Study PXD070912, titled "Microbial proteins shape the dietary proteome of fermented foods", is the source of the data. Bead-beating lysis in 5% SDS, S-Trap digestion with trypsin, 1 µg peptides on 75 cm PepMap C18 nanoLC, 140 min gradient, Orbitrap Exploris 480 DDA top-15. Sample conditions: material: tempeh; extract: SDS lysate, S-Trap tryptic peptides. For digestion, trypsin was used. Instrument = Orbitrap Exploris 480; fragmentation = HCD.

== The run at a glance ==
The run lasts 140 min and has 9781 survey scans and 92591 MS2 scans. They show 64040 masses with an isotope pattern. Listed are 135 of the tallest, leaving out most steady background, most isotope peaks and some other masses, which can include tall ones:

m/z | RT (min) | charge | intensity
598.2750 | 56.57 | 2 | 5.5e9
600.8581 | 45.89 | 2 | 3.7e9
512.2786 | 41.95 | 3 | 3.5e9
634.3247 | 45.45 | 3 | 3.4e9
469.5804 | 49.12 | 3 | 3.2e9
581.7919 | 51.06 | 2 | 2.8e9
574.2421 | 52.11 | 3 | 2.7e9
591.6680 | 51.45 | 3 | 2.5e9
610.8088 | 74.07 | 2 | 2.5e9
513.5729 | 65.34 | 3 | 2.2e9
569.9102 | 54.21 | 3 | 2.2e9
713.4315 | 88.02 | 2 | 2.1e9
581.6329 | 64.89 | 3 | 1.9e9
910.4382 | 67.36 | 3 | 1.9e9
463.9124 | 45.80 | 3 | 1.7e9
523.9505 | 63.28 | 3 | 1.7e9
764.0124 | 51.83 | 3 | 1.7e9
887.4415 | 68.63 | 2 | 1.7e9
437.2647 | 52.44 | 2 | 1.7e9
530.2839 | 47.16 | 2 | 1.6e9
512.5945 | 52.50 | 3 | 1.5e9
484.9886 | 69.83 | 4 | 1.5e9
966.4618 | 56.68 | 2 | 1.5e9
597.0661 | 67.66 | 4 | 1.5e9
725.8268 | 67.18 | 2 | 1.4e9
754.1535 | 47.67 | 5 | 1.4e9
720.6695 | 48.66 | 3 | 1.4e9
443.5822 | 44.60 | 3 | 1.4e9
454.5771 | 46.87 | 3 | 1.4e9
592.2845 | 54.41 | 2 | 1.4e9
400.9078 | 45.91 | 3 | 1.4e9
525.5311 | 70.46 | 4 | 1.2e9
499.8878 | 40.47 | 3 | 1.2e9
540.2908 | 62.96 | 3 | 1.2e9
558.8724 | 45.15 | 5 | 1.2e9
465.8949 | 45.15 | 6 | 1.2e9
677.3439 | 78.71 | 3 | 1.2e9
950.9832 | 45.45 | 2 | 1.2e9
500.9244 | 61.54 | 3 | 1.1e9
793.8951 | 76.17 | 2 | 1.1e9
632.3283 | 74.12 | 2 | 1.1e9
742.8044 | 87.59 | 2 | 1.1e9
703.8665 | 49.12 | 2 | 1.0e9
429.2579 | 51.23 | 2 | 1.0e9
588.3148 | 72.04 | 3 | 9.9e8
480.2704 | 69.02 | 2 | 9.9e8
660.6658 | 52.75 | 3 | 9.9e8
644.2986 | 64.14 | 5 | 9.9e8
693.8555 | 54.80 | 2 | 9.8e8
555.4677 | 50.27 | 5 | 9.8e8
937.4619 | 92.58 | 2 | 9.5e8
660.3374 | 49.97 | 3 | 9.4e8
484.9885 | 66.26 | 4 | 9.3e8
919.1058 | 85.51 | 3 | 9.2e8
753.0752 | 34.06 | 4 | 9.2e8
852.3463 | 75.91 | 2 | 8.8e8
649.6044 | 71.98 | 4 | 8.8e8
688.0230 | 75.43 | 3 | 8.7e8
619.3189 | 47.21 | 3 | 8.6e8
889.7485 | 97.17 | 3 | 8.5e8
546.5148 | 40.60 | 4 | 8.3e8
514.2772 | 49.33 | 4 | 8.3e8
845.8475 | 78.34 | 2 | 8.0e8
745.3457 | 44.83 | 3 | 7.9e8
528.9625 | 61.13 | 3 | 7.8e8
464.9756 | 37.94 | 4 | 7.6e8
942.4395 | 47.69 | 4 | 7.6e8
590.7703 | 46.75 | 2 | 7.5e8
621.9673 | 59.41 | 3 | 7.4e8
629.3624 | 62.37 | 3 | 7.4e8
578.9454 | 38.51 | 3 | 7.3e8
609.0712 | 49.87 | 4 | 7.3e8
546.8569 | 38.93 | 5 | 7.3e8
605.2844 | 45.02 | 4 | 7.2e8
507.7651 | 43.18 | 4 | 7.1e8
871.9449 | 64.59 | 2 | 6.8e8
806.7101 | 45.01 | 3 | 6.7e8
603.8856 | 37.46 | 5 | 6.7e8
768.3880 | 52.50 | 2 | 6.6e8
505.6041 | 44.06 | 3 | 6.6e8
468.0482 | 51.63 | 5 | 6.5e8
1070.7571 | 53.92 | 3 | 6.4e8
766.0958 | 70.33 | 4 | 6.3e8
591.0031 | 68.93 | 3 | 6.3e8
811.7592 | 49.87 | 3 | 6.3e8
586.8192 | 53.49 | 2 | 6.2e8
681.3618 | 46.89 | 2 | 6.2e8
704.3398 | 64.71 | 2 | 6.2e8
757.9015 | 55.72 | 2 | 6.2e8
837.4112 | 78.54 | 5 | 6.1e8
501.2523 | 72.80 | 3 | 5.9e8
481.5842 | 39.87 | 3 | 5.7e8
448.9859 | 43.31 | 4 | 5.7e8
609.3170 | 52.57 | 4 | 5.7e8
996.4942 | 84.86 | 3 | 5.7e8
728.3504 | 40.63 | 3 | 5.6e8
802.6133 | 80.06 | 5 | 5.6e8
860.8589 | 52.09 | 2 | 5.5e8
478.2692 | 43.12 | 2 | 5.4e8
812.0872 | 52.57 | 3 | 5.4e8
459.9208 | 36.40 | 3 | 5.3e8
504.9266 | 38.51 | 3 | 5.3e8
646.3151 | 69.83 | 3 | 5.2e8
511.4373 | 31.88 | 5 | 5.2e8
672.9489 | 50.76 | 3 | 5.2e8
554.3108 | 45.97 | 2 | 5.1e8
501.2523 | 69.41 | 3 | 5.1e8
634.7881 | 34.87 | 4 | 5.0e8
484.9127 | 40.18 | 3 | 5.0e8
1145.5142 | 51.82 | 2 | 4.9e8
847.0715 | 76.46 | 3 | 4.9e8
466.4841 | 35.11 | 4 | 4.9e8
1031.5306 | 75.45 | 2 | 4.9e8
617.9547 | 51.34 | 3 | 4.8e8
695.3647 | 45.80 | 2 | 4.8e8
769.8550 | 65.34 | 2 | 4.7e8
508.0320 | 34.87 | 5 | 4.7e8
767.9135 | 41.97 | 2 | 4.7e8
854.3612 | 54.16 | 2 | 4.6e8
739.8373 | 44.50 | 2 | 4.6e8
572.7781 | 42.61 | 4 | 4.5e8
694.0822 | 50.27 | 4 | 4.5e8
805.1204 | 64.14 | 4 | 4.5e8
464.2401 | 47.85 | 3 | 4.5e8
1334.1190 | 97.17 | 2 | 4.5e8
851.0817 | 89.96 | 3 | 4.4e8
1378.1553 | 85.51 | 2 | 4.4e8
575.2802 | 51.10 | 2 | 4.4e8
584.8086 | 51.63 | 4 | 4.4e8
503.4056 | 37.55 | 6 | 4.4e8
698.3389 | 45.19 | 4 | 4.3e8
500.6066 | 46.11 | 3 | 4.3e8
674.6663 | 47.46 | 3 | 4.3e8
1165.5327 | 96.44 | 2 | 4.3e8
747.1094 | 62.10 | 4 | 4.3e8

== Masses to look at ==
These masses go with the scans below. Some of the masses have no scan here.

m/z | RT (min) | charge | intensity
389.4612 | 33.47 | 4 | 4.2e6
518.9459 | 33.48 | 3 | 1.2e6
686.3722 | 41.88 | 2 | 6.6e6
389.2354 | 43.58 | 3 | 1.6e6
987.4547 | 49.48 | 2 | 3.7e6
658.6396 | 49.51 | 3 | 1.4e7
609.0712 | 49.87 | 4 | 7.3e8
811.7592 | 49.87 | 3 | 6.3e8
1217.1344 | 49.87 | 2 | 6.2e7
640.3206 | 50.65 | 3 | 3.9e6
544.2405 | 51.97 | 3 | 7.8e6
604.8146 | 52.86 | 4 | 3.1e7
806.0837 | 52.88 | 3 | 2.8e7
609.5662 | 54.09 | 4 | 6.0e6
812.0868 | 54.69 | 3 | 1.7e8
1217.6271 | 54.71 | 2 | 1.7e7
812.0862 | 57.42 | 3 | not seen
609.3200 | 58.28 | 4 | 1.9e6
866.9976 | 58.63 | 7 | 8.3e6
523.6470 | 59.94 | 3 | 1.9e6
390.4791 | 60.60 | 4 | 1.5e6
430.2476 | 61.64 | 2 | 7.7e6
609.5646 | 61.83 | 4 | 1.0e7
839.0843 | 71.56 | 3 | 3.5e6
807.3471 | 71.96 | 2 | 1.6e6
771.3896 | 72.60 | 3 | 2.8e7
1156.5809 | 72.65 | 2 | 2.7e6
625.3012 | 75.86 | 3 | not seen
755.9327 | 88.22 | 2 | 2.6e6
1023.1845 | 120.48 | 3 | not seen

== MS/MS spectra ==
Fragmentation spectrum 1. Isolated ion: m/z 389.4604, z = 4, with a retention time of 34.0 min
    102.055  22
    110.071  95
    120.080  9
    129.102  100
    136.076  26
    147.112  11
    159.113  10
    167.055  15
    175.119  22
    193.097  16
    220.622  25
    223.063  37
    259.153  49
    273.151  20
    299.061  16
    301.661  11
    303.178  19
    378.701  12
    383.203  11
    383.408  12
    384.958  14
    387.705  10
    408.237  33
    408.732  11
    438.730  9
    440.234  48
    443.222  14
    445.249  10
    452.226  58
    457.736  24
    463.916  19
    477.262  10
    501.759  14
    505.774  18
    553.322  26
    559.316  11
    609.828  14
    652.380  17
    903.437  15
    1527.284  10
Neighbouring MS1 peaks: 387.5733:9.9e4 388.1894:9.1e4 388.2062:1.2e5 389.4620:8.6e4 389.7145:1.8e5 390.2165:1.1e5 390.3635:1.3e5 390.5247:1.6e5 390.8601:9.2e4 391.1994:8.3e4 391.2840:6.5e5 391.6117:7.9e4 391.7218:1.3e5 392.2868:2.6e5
Annotated peaks: 175.119 (y1) | 303.178 (y2) | 440.234 (y3) | 220.622 (y3++) | 553.322 (y4) | 477.262 (y8++) | 505.774 (y9++) | 383.203 (y10+++) | 408.237 (b4) | 273.151 (b5++) | 301.661 (b6++) | 387.705 (b8++) | 903.437 (b9) | 452.226 (b9++) | 501.759 (b10++) | 378.701 (b8-H2O++) | 443.222 (b9-H2O++) | 384.958 (precursor-H2O++++) | 102.055 (E immonium) | 110.071 (H immonium)
Putative peptide: RPPGHGATEVLHQR, 99%

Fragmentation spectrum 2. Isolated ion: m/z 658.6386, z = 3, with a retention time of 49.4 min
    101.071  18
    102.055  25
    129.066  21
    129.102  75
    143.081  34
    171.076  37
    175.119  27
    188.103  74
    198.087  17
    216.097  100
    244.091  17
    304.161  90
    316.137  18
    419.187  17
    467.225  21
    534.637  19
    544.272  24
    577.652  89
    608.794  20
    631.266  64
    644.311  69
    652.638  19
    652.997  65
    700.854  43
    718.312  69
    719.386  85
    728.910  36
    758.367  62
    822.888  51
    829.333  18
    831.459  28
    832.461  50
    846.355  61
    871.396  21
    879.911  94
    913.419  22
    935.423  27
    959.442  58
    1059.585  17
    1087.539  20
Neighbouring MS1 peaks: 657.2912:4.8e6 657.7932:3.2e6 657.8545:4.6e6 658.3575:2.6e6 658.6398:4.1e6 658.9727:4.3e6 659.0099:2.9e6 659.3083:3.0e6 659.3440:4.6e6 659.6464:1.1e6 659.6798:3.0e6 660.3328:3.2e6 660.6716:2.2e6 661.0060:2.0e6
Annotated peaks: 175.119 (y1) | 304.161 (y2) | 419.187 (y3) | 631.266 (y5) | 316.137 (y5++) | 846.355 (y7) | 959.442 (y8) | 1087.539 (y9) | 544.272 (y9++) | 608.794 (y10++) | 644.311 (y11++) | 700.854 (y12++) | 758.367 (y13++) | 822.888 (y14++) | 879.911 (y15++) | 216.097 (b2) | 829.333 (y7-NH3) | 871.396 (y15-NH3++) | 198.087 (b2-H2O) | 188.103 (a2) | 652.638 (precursor-H2O+++) | 244.091 (int NE) | 101.071 (Q immonium) | 102.055 (E immonium)
Putative peptide: NTNEDIAEKLQSPDDER, 99%

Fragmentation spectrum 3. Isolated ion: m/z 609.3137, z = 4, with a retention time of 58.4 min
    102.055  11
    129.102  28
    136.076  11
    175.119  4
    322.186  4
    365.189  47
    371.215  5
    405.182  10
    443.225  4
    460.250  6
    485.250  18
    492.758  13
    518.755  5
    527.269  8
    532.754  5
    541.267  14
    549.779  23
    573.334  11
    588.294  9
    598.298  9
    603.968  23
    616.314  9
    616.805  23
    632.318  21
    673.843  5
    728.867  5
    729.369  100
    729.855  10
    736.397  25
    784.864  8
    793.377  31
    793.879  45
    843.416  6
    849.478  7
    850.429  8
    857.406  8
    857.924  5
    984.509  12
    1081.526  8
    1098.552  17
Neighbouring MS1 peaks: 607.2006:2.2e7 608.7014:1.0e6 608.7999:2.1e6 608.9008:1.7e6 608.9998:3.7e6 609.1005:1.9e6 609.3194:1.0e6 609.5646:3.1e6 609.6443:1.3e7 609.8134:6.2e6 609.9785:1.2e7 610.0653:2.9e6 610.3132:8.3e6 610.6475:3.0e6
Annotated peaks: 460.250 (y4) | 573.334 (y5) | 736.397 (y6) | 849.478 (y7) | 616.314 (b11++) | 728.867 (b13++) | 129.102 (y1-H2O) | 443.225 (y4-NH3) | 102.055 (E immonium) | 136.076 (Y immonium)
Putative peptide: NALRRPSYTN[+0.9840]GPQEIYIQQGK, 75%; or N[+0.9840]ALRRPSYTNGPQEIYIQQGK, 10%

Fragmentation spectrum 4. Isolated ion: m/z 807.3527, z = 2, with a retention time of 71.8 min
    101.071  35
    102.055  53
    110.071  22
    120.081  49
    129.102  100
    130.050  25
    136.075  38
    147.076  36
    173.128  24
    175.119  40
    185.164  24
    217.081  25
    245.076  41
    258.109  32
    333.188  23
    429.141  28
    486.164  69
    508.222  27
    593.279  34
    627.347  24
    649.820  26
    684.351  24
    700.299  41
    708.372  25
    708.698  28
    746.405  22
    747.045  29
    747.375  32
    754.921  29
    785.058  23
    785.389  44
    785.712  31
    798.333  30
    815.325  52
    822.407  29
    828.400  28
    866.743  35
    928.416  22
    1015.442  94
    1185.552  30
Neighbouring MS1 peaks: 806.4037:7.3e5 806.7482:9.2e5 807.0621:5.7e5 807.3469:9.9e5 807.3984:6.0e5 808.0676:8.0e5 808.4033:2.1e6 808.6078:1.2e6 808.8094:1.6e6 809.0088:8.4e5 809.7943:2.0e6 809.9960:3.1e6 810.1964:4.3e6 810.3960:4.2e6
Annotated peaks: 175.119 (y1) | 333.188 (y3) | 700.299 (y6) | 815.325 (y7) | 928.416 (y8) | 1015.442 (y9) | 508.222 (y9++) | 1185.552 (y11) | 593.279 (y11++) | 649.820 (y12++) | 429.141 (b4) | 486.164 (b5) | 798.333 (precursor-H2O++) | 110.071 (H immonium)
Putative peptide: C[+39.9949]GDIGISIDHDDGTR, 40%

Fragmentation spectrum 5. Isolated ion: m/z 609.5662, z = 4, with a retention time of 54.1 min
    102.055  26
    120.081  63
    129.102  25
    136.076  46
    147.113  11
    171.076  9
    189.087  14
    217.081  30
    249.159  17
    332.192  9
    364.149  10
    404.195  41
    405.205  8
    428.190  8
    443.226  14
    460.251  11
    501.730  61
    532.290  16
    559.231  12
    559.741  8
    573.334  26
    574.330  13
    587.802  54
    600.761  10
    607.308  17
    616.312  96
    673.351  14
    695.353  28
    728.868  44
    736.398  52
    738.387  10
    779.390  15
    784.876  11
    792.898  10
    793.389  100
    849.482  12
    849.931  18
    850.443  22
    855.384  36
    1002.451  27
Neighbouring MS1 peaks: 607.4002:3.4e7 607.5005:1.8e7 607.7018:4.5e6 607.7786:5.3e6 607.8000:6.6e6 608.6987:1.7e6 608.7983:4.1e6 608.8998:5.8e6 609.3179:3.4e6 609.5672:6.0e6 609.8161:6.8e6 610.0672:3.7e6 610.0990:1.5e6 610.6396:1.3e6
Annotated peaks: 147.113 (y1) | 332.192 (y3) | 460.251 (y4) | 573.334 (y5) | 736.398 (y6) | 849.482 (y7) | 587.802 (b10++) | 616.312 (b11++) | 728.868 (b13++) | 793.389 (b14++) | 849.931 (b15++) | 129.102 (y1-H2O) | 443.226 (y4-NH3) | 607.308 (b11-H2O++) | 784.876 (b14-NH3++) | 189.087 (int TN[+0.9840]-CO) | 217.081 (int TN[+0.9840]) | 102.055 (E immonium) | 136.076 (Y immonium)
Putative peptide: NALRRPSYTN[+0.9840]GPQEIYIQQGK picked at isotope +1, 90%

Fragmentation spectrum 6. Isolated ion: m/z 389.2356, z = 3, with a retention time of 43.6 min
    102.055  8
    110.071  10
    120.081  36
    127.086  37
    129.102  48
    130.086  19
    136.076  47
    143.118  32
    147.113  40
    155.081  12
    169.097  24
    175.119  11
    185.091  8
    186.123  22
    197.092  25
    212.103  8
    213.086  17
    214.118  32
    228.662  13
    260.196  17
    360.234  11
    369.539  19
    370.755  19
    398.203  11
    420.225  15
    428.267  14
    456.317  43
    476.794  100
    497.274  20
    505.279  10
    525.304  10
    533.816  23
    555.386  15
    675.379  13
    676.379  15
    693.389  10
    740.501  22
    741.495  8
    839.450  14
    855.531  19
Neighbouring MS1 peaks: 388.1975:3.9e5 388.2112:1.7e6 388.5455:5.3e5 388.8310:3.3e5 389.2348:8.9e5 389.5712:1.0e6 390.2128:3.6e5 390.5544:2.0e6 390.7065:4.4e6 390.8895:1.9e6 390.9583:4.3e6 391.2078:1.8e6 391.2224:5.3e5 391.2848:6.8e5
Annotated peaks: 147.113 (y1) | 260.196 (y2) | 456.317 (y4) | 228.662 (y4++) | 555.386 (y5) | 740.501 (y7) | 370.755 (y7++) | 855.531 (y8) | 428.267 (y8++) | 476.794 (y9++) | 533.816 (y10++) | 214.118 (b2) | 129.102 (y1-H2O) | 130.086 (y1-NH3) | 525.304 (y10-NH3++) | 197.092 (b2-NH3) | 186.123 (a2) | 185.091 (int PD-CO) | 212.103 (int NP) | 213.086 (int PD) | 398.203 (int PDGK) | 497.274 (int PDGKV)
Putative peptide: VNPDGKVPVIK, 99%

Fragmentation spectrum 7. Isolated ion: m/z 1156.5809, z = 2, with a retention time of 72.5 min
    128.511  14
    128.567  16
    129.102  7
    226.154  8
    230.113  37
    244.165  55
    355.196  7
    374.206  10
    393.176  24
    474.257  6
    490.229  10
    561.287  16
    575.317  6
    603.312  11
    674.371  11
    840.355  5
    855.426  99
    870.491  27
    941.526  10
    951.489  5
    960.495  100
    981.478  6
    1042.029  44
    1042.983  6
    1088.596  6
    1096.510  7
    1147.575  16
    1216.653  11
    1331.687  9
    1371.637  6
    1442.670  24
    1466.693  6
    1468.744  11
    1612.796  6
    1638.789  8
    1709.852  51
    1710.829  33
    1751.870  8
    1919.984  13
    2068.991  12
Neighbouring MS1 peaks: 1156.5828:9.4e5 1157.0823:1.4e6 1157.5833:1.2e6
Annotated peaks: 244.165 (y2) | 474.257 (y4) | 561.287 (y5) | 674.371 (y6) | 870.491 (y8) | 941.526 (y9) | 1088.596 (y10) | 1216.653 (y11) | 1331.687 (y12) | 1468.744 (y13) | 1612.796 (y15) | 1709.852 (y16) | 855.426 (y16++) | 1919.984 (y18) | 960.495 (y18++) | 1042.029 (y19++) | 230.113 (b2) | 393.176 (b3) | 490.229 (b4) | 603.312 (b5) | 981.478 (b9) | 1096.510 (b10) | 1371.637 (b12) | 1442.670 (b13) | 1638.789 (b15) | 1751.870 (b16) | 2068.991 (b19) | 129.102 (y1-H2O) | 226.154 (y2-H2O) | 355.196 (y3-H2O) | 951.489 (y18-H2O++) | 575.317 (a5) | 1147.575 (precursor-H2O++) | 374.206 (int YPL)
Putative peptide: TQYPLPGSHDQFAPVLSTEPK, 99%

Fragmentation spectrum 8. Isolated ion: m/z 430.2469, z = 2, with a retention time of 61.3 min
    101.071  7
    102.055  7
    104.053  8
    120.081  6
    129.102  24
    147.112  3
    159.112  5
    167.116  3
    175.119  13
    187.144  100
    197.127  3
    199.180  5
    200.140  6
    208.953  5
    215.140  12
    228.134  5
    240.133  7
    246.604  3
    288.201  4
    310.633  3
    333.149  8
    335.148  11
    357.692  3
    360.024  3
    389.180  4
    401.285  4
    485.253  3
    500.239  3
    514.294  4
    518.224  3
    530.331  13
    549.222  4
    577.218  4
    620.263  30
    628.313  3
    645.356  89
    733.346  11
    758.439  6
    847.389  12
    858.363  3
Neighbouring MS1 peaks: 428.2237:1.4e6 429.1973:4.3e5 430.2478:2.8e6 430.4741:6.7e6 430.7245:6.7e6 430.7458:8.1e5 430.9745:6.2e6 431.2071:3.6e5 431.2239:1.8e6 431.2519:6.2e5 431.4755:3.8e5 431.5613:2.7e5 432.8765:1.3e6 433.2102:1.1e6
Annotated peaks: 175.119 (y1) | 288.201 (y2) | 401.285 (y3) | 530.331 (y4) | 645.356 (y5) | 758.439 (y6) | 215.140 (b2) | 197.127 (b2-H2O) | 187.144 (a2) | 102.055 (E immonium)
Putative peptide: TIDELLR, 95%

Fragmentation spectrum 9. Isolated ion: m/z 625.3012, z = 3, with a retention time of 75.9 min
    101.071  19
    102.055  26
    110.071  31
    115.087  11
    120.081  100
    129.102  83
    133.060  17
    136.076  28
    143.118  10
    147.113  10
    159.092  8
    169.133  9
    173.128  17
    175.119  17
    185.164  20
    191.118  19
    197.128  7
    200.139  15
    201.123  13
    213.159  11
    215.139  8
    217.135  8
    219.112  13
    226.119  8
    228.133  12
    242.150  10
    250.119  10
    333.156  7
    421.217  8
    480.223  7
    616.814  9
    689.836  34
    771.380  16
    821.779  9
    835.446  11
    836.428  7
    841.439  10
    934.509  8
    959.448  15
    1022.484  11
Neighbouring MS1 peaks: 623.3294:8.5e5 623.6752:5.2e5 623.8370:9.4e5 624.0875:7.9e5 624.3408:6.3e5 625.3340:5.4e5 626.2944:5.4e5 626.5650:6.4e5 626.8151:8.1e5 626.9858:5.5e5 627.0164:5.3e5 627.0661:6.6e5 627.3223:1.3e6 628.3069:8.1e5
Annotated peaks: 147.113 (y1) | 835.446 (y7) | 934.509 (y8) | 689.836 (y12++) | 771.380 (y13++) | 219.112 (b2) | 333.156 (b3) | 129.102 (y1-H2O) | 191.118 (a2) | 102.055 (E immonium) | 120.081 (F immonium) | 136.076 (Y immonium)
Putative peptide: AFNYPSEMVNGVFDRK, 90%

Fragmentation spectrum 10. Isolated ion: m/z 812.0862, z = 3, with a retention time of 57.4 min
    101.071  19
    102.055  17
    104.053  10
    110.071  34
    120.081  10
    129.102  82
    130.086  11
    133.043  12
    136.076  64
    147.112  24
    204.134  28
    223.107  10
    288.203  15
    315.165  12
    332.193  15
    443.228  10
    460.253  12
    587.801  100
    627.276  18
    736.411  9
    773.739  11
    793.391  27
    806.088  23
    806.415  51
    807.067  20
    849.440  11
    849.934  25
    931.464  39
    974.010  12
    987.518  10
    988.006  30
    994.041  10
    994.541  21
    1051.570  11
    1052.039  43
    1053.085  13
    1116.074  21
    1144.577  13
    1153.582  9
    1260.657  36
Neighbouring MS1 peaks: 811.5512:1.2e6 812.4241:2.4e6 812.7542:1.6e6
Annotated peaks: 147.112 (y1) | 204.134 (y2) | 332.193 (y3) | 460.253 (y4) | 736.411 (y6) | 1260.657 (y11) | 587.801 (b10++) | 793.391 (b14++) | 849.934 (b15++) | 931.464 (b16++) | 988.006 (b17++) | 1052.039 (b18++) | 1116.074 (b19++) | 1144.577 (b20++) | 129.102 (y1-H2O) | 130.086 (y1-NH3) | 315.165 (y3-NH3) | 443.228 (y4-NH3) | 806.088 (precursor-H2O+++) | 806.415 (precursor-NH3+++) | 101.071 (Q immonium) | 102.055 (E immonium) | 136.076 (Y immonium)
Putative peptide: NALRRPSYTN[+0.9840]GPQEIYIQQGK, 85%; or N[+0.9840]ALRRPSYTNGPQEIYIQQGK, 5%

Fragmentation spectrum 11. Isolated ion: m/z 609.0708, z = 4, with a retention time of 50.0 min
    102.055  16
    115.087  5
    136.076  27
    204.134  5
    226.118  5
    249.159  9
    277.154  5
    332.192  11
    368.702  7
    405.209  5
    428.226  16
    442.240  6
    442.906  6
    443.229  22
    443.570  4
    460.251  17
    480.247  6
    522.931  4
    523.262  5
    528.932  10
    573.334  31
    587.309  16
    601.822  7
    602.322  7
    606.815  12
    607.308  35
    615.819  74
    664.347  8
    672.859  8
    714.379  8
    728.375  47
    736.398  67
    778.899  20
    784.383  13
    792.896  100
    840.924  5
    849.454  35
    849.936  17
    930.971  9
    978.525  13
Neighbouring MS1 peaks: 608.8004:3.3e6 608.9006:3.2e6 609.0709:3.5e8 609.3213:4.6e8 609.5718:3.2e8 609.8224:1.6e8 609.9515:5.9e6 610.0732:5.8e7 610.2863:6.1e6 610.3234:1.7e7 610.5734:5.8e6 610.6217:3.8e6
Relative to scan 10, the neutral mass is about 0.98 Da lighter. Recurring here: scan 10's y2, y3, y4 and y6. Shifted by that mass, divided by the ion's charge: that scan's b10++ to 587.309, b14++ to 792.896, b16++ to 930.971.
Annotated peaks: 204.134 (y2) | 332.192 (y3) | 460.251 (y4) | 573.334 (y5) | 736.398 (y6) | 368.702 (y6++) | 978.525 (y8) | 602.322 (y10++) | 587.309 (b10++) | 615.819 (b11++) | 664.347 (b12++) | 443.229 (b12+++) | 728.375 (b13++) | 792.896 (b14++) | 528.932 (b14+++) | 930.971 (b16++) | 442.240 (y4-H2O) | 606.815 (b11-H2O++) | 607.308 (b11-NH3++) | 784.383 (b14-NH3++) | 840.924 (b15-NH3++) | 226.118 (int PQ) | 249.159 (int IY-CO) | 277.154 (int IY) | 405.209 (int YIQ) | 102.055 (E immonium) | 136.076 (Y immonium)
Putative peptide: NALRRPSYTNGPQEIYIQQGK, 99%

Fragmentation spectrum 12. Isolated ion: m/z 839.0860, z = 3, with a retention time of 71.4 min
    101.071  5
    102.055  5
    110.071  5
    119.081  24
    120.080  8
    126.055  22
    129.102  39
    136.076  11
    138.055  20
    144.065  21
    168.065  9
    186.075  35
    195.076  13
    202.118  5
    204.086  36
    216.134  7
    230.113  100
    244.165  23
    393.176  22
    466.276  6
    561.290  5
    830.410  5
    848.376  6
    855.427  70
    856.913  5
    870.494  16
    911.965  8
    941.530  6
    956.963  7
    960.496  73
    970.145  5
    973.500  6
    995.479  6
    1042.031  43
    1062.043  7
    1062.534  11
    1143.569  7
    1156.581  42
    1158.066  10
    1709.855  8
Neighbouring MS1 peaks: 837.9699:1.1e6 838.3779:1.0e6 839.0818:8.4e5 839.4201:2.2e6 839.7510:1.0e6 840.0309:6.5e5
Annotated peaks: 244.165 (y2) | 561.290 (y5) | 870.494 (y8) | 941.530 (y9) | 1709.855 (y16) | 855.427 (y16++) | 911.965 (y17++) | 960.496 (y18++) | 1042.031 (y19++) | 230.113 (b2) | 393.176 (b3) | 129.102 (y1-H2O) | 202.118 (a2) | 138.055 (HexNAc fragment oxonium) | 144.065 (HexNAc fragment oxonium) | 168.065 (HexNAc-2H2O oxonium) | 186.075 (HexNAc-H2O oxonium) | 204.086 (HexNAc oxonium) | 1156.581 (Y0++) | 101.071 (Q immonium) | 102.055 (E immonium) | 110.071 (H immonium) | 120.080 (F immonium) | 136.076 (Y immonium)
Putative peptide: TQYPLPGSHDQFAPVLSTEPK and O-linked sugar of composition HexNAc1 (+203.079 Da), position not fixed by the fragments, 90%

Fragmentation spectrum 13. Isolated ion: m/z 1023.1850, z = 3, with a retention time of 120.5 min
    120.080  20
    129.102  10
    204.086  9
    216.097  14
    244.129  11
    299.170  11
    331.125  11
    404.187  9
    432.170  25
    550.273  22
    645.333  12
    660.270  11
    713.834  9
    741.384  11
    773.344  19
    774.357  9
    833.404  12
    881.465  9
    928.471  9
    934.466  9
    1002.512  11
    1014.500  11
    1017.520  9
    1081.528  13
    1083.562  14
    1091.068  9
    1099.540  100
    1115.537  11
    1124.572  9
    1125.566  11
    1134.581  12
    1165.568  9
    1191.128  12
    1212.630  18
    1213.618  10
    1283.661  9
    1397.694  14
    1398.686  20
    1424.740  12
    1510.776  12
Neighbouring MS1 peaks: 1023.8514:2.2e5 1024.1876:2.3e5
Annotated peaks: 404.187 (y3) | 645.333 (y5) | 1099.540 (y9) | 550.273 (y9++) | 1212.630 (y10) | 1283.661 (y11) | 1397.694 (y12) | 1510.776 (y13) | 216.097 (b2) | 331.125 (b3) | 432.170 (b4) | 660.270 (b6) | 773.344 (b7) | 1115.537 (b11) | 1081.528 (y9-H2O) | 1017.520 (precursor-NH3+++) | 299.170 (int LNA) | 120.080 (F immonium) | 1398.686 (y12 13C)
Putative peptide: TNDTPMIGTLAGANSLLNALPEEVIQHTF, 90%

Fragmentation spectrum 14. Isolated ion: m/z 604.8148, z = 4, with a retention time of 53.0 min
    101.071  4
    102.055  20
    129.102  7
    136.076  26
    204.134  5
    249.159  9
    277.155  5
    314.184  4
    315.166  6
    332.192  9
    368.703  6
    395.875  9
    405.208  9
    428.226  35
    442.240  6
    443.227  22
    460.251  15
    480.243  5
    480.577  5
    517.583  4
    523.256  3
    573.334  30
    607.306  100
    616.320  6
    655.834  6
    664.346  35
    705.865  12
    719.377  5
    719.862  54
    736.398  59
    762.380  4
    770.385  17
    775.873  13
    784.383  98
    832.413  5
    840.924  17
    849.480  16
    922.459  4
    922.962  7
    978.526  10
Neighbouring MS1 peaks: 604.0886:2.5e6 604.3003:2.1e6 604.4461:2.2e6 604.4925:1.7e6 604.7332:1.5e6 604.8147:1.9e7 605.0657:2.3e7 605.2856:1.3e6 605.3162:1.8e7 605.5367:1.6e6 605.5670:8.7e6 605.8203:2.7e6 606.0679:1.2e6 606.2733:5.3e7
Annotated peaks: 204.134 (y2) | 332.192 (y3) | 460.251 (y4) | 573.334 (y5) | 736.398 (y6) | 368.703 (y6++) | 849.480 (y7) | 978.526 (y8) | 607.306 (b11++) | 405.208 (b11+++) | 655.834 (b12++) | 719.862 (b13++) | 480.243 (b13+++) | 784.383 (b14++) | 523.256 (b14+++) | 840.924 (b15++) | 922.459 (b16++) | 129.102 (y1-H2O) | 314.184 (y3-H2O) | 315.166 (y3-NH3) | 442.240 (y4-H2O) | 443.227 (y4-NH3) | 719.377 (y6-NH3) | 775.873 (b14-NH3++) | 832.413 (b15-NH3++) | 249.159 (int IY-CO) | 277.155 (int IY) | 101.071 (Q immonium) | 102.055 (E immonium) | 136.076 (Y immonium) | 480.577 (b13+++ 13C) | 922.962 (b16++ 13C)
Putative peptide: NALRRPSYTN[-17.0265]GPQEIYIQQGK, 20%; or N[-17.0265]ALRRPSYTNGPQEIYIQQGK, 20%

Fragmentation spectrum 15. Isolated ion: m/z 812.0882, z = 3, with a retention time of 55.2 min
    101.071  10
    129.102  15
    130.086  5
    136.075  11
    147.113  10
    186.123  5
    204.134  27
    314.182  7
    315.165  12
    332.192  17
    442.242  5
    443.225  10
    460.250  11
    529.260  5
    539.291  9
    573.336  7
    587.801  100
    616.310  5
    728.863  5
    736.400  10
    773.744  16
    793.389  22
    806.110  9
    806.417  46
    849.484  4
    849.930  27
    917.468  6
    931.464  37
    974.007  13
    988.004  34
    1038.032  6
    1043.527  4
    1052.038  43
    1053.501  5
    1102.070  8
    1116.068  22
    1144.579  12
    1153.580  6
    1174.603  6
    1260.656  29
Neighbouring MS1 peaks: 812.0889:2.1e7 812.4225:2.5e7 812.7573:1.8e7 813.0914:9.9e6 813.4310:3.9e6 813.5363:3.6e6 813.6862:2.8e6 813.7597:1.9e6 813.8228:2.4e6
Same precursor as scan 10, but 2 min earlier. Recurring here: scan 10's b19++, b20++, y1, y2, y3, y4, y6 and y11.
Annotated peaks: 147.113 (y1) | 204.134 (y2) | 332.192 (y3) | 460.250 (y4) | 573.336 (y5) | 736.400 (y6) | 849.484 (y7) | 1260.656 (y11) | 1174.603 (b10) | 587.801 (b10++) | 616.310 (b11++) | 728.863 (b13++) | 793.389 (b14++) | 849.930 (b15++) | 931.464 (b16++) | 988.004 (b17++) | 1052.038 (b18++) | 1116.068 (b19++) | 1144.579 (b20++) | 129.102 (y1-H2O) | 130.086 (y1-NH3) | 186.123 (y2-H2O) | 314.182 (y3-H2O) | 315.165 (y3-NH3) | 442.242 (y4-H2O) | 443.225 (y4-NH3) | 1043.527 (b18-NH3++) | 806.417 (precursor-NH3+++) | 101.071 (Q immonium) | 136.075 (Y immonium)
Putative peptide: NALRRPSYTN[+0.9840]GPQEIYIQQGK, 80%; or N[+0.9840]ALRRPSYTNGPQEIYIQQGK, 10%

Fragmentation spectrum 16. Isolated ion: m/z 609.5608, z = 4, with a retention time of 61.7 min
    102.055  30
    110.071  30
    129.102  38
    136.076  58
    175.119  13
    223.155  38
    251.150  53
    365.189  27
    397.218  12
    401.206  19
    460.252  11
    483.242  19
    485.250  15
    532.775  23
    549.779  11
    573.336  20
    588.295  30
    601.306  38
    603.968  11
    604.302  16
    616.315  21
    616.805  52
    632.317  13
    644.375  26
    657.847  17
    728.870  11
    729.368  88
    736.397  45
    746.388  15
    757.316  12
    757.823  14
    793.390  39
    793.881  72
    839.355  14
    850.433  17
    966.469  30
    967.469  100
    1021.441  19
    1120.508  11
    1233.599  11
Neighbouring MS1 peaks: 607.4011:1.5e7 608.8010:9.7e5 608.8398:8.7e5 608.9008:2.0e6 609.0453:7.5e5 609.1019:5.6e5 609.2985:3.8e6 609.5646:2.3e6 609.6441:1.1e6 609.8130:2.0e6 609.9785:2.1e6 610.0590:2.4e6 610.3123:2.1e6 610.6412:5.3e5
Relative to scan 10, this peptide measures about 0.98 Da heavier. Recurring here: scan 10's y4 and y6. Moved by the same mass, divided by the ion's charge: that scan's b10++ to 588.295, b14++ to 793.881, b15++ to 850.433.
Annotated peaks: 460.252 (y4) | 573.336 (y5) | 736.397 (y6) | 588.295 (b10++) | 616.805 (b11++) | 729.368 (b13++) | 793.881 (b14++) | 850.433 (b15++) | 129.102 (y1-H2O) | 102.055 (E immonium) | 136.076 (Y immonium)
Putative peptide: N[+0.9840]ALRRPSYTN[+0.9840]GPQEIYIQQGK, 90%

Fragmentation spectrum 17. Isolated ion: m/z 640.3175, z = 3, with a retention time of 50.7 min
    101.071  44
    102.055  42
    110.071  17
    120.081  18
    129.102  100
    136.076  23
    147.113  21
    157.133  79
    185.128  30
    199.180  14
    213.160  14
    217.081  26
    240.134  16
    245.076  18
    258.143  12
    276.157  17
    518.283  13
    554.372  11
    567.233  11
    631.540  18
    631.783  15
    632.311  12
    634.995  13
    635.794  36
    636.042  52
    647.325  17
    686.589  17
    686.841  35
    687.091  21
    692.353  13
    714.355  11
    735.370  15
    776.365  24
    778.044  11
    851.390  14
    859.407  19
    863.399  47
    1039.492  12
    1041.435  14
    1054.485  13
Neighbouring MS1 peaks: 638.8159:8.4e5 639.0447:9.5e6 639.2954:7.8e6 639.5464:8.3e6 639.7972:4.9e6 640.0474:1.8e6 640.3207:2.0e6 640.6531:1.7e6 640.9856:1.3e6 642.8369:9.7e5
Annotated peaks: 147.113 (y1) | 276.157 (y2) | 518.283 (y4) | 647.325 (y5) | 776.365 (y6) | 863.399 (y7) | 185.128 (b2) | 554.372 (b5) | 129.102 (y1-H2O) | 258.143 (y2-H2O) | 859.407 (y14-NH3++) | 157.133 (a2) | 101.071 (Q immonium) | 102.055 (E immonium)
Putative peptide: ALQKIMENQSEELEEK, 99%

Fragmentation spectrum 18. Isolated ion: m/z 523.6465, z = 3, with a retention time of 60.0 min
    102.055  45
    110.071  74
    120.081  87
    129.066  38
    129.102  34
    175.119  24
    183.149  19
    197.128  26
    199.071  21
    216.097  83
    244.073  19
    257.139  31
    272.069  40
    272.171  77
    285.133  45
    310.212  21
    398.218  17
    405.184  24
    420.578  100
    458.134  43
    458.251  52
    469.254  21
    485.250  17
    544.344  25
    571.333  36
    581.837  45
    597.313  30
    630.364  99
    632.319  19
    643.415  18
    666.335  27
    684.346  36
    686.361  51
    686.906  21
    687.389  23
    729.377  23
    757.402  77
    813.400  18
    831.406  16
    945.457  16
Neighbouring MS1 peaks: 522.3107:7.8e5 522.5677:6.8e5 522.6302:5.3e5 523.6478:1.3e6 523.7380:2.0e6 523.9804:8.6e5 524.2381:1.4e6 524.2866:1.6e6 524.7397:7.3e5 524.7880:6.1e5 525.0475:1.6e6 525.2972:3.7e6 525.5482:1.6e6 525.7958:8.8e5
Annotated peaks: 175.119 (y1) | 272.171 (y2) | 581.837 (y11++) | 630.364 (y12++) | 420.578 (y12+++) | 686.906 (y13++) | 197.128 (b2) | 310.212 (b3)
Putative peptide: VPLPPGTVVSPPRPR, 90%

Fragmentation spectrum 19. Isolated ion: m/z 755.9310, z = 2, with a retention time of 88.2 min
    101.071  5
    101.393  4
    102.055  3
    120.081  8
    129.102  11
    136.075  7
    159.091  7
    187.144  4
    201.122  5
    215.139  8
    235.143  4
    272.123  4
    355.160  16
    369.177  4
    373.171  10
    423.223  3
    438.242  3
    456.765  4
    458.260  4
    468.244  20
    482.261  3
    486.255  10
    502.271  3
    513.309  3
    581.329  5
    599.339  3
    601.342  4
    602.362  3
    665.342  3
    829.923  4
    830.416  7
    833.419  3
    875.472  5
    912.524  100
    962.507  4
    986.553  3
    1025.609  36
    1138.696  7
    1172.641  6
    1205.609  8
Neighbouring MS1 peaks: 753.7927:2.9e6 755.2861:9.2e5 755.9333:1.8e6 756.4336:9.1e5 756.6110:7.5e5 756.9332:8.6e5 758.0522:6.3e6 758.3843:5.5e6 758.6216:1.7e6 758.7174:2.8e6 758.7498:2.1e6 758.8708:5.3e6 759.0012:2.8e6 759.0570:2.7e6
Annotated peaks: 502.271 (y4) | 601.342 (y5) | 912.524 (y8) | 456.765 (y8++) | 1025.609 (y9) | 513.309 (y9++) | 1138.696 (y10) | 272.123 (b3) | 373.171 (b4) | 486.255 (b5) | 599.339 (b6) | 355.160 (b4-H2O) | 468.244 (b5-H2O) | 581.329 (b6-H2O) | 458.260 (a5) | 187.144 (int TI-CO) | 201.122 (int VT) | 215.139 (int TI)
Putative peptide: GDVTILPTLVVNNR, 90%

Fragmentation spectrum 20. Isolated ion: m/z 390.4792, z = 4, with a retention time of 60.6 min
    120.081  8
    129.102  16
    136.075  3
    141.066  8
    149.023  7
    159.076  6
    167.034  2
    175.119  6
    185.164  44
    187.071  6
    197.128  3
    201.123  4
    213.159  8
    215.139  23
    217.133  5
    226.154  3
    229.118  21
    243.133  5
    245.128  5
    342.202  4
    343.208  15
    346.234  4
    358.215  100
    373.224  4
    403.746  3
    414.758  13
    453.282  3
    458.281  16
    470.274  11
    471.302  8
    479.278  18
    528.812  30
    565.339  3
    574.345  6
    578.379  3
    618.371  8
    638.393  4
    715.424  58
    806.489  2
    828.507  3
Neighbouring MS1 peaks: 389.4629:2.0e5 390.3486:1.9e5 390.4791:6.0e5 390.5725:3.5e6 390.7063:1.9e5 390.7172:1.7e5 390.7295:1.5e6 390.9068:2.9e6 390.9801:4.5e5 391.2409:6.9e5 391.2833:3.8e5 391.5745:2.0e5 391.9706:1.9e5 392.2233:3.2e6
Annotated peaks: 175.119 (y1) | 578.379 (y4) | 346.234 (y5++) | 806.489 (y6) | 403.746 (y6++) | 453.282 (y7++) | 574.345 (y9++) | 638.393 (y10++) | 458.281 (y11+++) | 187.071 (b2) | 565.339 (y9-H2O++) | 159.076 (a2) | 120.081 (F immonium)
Putative peptide: ADPKEIVDLFKKR, 90%
Probable co-eluting peptide: LVEIPFKPAR (3+, m/z 390.57): 213.159 (b2) | 342.202 (b3) | 343.208 (y3) | 471.302 (y4) | 618.371 (y5) | 715.424 (y6) | 828.507 (y7)

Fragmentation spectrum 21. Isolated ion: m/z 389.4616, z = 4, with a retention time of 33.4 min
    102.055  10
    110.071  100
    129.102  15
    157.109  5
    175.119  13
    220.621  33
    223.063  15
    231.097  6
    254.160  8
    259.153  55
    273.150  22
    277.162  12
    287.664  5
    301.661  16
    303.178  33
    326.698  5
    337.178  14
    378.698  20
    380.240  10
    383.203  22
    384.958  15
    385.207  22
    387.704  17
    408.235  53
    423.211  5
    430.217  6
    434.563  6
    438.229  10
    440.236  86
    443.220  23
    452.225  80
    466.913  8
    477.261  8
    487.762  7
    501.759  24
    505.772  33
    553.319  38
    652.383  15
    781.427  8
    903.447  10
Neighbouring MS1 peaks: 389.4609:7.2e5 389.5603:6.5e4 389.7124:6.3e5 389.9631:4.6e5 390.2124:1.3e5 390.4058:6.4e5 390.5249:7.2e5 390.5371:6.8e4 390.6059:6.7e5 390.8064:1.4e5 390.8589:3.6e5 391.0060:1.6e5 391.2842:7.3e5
Same precursor as scan 1. Shared peaks include that scan's y1, y2, y3, y3++, y4, y8++, y9++ and y10+++.
Annotated peaks: 175.119 (y1) | 303.178 (y2) | 440.236 (y3) | 220.621 (y3++) | 553.319 (y4) | 277.162 (y4++) | 652.383 (y5) | 326.698 (y5++) | 781.427 (y6) | 477.261 (y8++) | 505.772 (y9++) | 383.203 (y10+++) | 434.563 (y12+++) | 466.913 (y13+++) | 254.160 (b2) | 408.235 (b4) | 273.150 (b5++) | 301.661 (b6++) | 337.178 (b7++) | 387.704 (b8++) | 903.447 (b9) | 452.225 (b9++) | 501.759 (b10++) | 157.109 (y1-H2O) | 423.211 (y3-NH3) | 378.698 (b8-H2O++) | 443.220 (b9-H2O++) | 380.240 (a4) | 384.958 (precursor-H2O++++) | 385.207 (precursor-NH3++++) | 231.097 (int TE) | 102.055 (E immonium) | 110.071 (H immonium)
Putative peptide: RPPGHGATEVLHQR, 99%

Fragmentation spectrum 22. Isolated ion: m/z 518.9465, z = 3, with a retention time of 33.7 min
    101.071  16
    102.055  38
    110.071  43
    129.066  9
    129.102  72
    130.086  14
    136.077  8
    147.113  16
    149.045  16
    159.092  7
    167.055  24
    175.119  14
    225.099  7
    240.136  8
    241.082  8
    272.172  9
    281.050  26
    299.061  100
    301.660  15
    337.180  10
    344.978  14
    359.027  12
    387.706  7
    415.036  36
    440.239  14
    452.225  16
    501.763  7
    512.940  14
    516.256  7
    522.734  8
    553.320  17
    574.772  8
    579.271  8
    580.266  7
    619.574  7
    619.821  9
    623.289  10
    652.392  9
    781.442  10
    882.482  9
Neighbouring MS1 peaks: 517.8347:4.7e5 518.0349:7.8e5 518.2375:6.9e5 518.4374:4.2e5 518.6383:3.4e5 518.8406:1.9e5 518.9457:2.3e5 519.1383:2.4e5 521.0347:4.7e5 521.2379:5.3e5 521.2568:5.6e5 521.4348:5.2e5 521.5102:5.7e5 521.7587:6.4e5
The same neutral mass as scan 21, in a different charge state and at about the same time. Recurring here: that scan's b8++, b9++, b10++, y1, y3, y4, y5 and y6.
Annotated peaks: 175.119 (y1) | 440.239 (y3) | 553.320 (y4) | 652.392 (y5) | 781.442 (y6) | 882.482 (y7) | 301.660 (b6++) | 337.180 (b7++) | 387.706 (b8++) | 452.225 (b9++) | 501.763 (b10++) | 512.940 (precursor-H2O+++) | 101.071 (Q immonium) | 102.055 (E immonium) | 110.071 (H immonium)
Putative peptide: RPPGHGATEVLHQR, 99%

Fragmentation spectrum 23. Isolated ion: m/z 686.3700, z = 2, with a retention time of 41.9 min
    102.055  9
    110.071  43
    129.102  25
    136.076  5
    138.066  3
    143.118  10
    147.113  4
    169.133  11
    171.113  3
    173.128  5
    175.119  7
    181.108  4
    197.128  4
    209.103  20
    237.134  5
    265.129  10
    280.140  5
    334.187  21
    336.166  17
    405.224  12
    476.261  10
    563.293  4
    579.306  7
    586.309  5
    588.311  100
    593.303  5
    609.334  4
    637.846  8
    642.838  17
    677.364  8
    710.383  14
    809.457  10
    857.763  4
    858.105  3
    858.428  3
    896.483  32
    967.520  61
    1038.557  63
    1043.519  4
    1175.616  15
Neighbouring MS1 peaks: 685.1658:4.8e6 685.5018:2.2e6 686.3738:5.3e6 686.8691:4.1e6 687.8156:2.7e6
Annotated peaks: 175.119 (y1) | 609.334 (y5) | 710.383 (y6) | 809.457 (y7) | 896.483 (y8) | 967.520 (y9) | 1038.557 (y10) | 1175.616 (y11) | 588.311 (y11++) | 637.846 (y12++) | 197.128 (b2) | 334.187 (b3) | 405.224 (b4) | 476.261 (b5) | 563.293 (b6) | 579.306 (y11-H2O++) | 169.133 (a2) | 677.364 (precursor-H2O++) | 143.118 (int VA-CO) | 171.113 (int VA) | 181.108 (int HA-CO) | 209.103 (int HA) | 237.134 (int VH) | 280.140 (int HAA) | 110.071 (H immonium) | 136.076 (Y immonium)
Putative peptide: PVHAASVTYVATR, 99%

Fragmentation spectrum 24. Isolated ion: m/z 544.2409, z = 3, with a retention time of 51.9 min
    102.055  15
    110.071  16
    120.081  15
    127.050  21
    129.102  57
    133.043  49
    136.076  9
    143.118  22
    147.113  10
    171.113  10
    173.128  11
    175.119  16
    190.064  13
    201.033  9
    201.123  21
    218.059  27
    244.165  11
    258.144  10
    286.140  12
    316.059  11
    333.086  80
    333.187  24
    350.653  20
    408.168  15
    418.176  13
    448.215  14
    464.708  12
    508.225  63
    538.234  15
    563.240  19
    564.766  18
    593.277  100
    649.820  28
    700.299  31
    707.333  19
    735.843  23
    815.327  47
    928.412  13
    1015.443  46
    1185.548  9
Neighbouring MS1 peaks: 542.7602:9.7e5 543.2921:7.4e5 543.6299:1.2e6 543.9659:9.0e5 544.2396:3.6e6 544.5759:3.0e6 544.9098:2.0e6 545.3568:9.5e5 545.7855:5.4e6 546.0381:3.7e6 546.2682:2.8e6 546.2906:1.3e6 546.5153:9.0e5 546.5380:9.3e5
Annotated peaks: 175.119 (y1) | 333.187 (y3) | 448.215 (y4) | 563.240 (y5) | 700.299 (y6) | 350.653 (y6++) | 815.327 (y7) | 408.168 (y7++) | 928.412 (y8) | 464.708 (y8++) | 1015.443 (y9) | 508.225 (y9++) | 564.766 (y10++) | 1185.548 (y11) | 593.277 (y11++) | 649.820 (y12++) | 707.333 (y13++) | 735.843 (y14++) | 218.059 (b2) | 333.086 (b3) | 133.043 (a1) | 190.064 (a2) | 538.234 (precursor-H2O+++) | 143.118 (int IG-CO) | 171.113 (int IG) | 173.128 (int IS-CO) | 201.123 (int IS) | 258.144 (int GIS) | 286.140 (int GDI) | 110.071 (H immonium)
Putative peptide: C[+57.0215]GDIGISIDHDDGTR, 99%

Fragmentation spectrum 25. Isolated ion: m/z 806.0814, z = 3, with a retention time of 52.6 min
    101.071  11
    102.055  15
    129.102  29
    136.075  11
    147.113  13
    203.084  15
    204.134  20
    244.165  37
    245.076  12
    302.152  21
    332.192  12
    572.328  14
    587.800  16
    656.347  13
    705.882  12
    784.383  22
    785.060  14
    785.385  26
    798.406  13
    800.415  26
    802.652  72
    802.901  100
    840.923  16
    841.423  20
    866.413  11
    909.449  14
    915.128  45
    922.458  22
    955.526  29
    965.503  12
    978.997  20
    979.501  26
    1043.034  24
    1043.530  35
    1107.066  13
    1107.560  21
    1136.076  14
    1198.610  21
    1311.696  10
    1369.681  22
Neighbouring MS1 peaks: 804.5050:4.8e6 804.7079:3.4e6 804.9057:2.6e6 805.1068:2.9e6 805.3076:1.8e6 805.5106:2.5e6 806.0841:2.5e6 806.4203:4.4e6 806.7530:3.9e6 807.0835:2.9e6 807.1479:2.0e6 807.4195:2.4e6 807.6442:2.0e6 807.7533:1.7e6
Annotated peaks: 147.113 (y1) | 204.134 (y2) | 332.192 (y3) | 784.383 (b14++) | 840.923 (b15++) | 922.458 (b16++) | 978.997 (b17++) | 1043.034 (b18++) | 1107.066 (b19++) | 129.102 (y1-H2O) | 800.415 (precursor-NH3+++) | 101.071 (Q immonium) | 102.055 (E immonium) | 136.075 (Y immonium) | 841.423 (b15++ 13C) | 979.501 (b17++ 13C) | 1043.530 (b18++ 13C) | 1107.560 (b19++ 13C)
Putative peptide: N[-17.0265]ALRRPSYTNGPQEIYIQQGK, 15%; or NALRRPSYTN[-17.0265]GPQEIYIQQGK, 15%; or NALRRPSYTNGPQ[-17.0265]EIYIQQGK, 5%

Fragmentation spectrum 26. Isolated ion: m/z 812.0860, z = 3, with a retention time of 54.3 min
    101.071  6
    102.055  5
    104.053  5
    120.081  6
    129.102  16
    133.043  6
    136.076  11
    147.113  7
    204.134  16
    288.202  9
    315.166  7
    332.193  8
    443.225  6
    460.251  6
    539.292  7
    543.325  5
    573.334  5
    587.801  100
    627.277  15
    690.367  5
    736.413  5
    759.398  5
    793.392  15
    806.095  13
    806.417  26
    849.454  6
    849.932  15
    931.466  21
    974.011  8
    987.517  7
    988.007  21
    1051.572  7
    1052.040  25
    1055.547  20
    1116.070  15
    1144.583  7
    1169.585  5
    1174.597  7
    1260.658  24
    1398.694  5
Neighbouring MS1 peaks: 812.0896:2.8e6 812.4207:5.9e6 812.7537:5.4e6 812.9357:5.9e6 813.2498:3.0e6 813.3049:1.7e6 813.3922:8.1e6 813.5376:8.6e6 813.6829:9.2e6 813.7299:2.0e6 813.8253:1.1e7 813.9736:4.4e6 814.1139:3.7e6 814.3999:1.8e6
The same precursor as scan 10, but 3 min earlier. Recurring here: that scan's b18++, b19++, b20++, y1, y2, y3, y4 and y11.
Annotated peaks: 147.113 (y1) | 204.134 (y2) | 332.193 (y3) | 460.251 (y4) | 573.334 (y5) | 1260.658 (y11) | 1174.597 (b10) | 587.801 (b10++) | 793.392 (b14++) | 849.932 (b15++) | 931.466 (b16++) | 988.007 (b17++) | 1052.040 (b18++) | 1116.070 (b19++) | 1144.583 (b20++) | 129.102 (y1-H2O) | 315.166 (y3-NH3) | 443.225 (y4-NH3) | 806.417 (precursor-NH3+++) | 101.071 (Q immonium) | 102.055 (E immonium) | 136.076 (Y immonium)
Putative peptide: NALRRPSYTN[+0.9840]GPQEIYIQQGK, 85%; or N[+0.9840]ALRRPSYTNGPQEIYIQQGK, 5%

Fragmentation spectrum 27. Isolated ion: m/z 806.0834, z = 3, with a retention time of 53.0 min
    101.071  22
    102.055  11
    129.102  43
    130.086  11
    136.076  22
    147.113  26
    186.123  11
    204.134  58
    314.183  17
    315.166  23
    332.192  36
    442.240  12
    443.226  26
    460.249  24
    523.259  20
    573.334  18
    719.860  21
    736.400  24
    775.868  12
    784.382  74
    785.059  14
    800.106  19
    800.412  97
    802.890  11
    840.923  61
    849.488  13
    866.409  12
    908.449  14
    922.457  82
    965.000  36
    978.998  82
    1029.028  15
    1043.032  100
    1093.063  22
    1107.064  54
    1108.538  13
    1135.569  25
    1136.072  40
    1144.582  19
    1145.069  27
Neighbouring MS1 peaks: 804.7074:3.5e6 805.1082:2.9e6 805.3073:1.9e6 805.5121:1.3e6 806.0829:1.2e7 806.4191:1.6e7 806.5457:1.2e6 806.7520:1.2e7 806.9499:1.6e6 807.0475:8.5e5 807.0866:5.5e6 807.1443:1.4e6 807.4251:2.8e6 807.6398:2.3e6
Annotated peaks: 147.113 (y1) | 204.134 (y2) | 332.192 (y3) | 460.249 (y4) | 573.334 (y5) | 736.400 (y6) | 849.488 (y7) | 719.860 (b13++) | 784.382 (b14++) | 840.923 (b15++) | 922.457 (b16++) | 978.998 (b17++) | 1043.032 (b18++) | 1107.064 (b19++) | 1135.569 (b20++) | 129.102 (y1-H2O) | 130.086 (y1-NH3) | 186.123 (y2-H2O) | 314.183 (y3-H2O) | 315.166 (y3-NH3) | 442.240 (y4-H2O) | 443.226 (y4-NH3) | 775.868 (b14-NH3++) | 800.412 (precursor-NH3+++) | 101.071 (Q immonium) | 102.055 (E immonium) | 136.076 (Y immonium) | 1136.072 (b20++ 13C)
Putative peptide: N[-17.0265]ALRRPSYTNGPQEIYIQQGK, 15%; or NALRRPSYTN[-17.0265]GPQEIYIQQGK, 15%; or NALRRPSYTNGPQ[-17.0265]EIYIQQGK, 5%

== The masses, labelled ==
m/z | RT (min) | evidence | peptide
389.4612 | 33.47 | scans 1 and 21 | RPPGHGATEVLHQR
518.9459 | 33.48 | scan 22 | RPPGHGATEVLHQR
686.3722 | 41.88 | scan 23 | PVHAASVTYVATR
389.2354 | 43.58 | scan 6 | VNPDGKVPVIK
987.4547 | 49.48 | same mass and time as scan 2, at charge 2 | NTNEDIAEKLQSPDDER
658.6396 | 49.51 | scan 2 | NTNEDIAEKLQSPDDER
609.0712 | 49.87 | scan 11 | NALRRPSYTNGPQEIYIQQGK
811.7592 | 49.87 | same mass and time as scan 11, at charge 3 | NALRRPSYTNGPQEIYIQQGK
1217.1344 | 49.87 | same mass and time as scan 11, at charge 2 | NALRRPSYTNGPQEIYIQQGK
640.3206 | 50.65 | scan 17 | ALQKIMENQSEELEEK
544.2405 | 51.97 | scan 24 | C[+57.0215]GDIGISIDHDDGTR
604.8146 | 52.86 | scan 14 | NALRRPSYTN[-17.0265]GPQEIYIQQGK (only a guess)
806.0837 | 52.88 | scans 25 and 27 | N[-17.0265]ALRRPSYTNGPQEIYIQQGK (only a guess)
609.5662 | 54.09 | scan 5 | NALRRPSYTN[+0.9840]GPQEIYIQQGK picked at isotope +1
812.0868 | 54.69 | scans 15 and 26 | NALRRPSYTN[+0.9840]GPQEIYIQQGK (site uncertain)
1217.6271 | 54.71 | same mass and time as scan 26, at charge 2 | NALRRPSYTN[+0.9840]GPQEIYIQQGK (site uncertain)
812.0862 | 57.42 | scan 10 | NALRRPSYTN[+0.9840]GPQEIYIQQGK (site uncertain)
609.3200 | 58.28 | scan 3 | NALRRPSYTN[+0.9840]GPQEIYIQQGK (site uncertain)
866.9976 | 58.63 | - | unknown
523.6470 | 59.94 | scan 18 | VPLPPGTVVSPPRPR
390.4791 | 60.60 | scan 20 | ADPKEIVDLFKKR
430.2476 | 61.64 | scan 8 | TIDELLR
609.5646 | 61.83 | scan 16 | N[+0.9840]ALRRPSYTN[+0.9840]GPQEIYIQQGK
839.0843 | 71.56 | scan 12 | TQYPLPGSHDQFAPVLSTEPK, carrying O-linked sugar of composition HexNAc1 (+203.079 Da) at an undetermined site
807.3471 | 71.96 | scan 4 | C[+39.9949]GDIGISIDHDDGTR (only a guess)
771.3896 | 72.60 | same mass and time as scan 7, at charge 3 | TQYPLPGSHDQFAPVLSTEPK
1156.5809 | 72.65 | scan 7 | TQYPLPGSHDQFAPVLSTEPK
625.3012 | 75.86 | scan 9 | AFNYPSEMVNGVFDRK
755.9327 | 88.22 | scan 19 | GDVTILPTLVVNNR
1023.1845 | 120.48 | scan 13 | TNDTPMIGTLAGANSLLNALPEEVIQHTF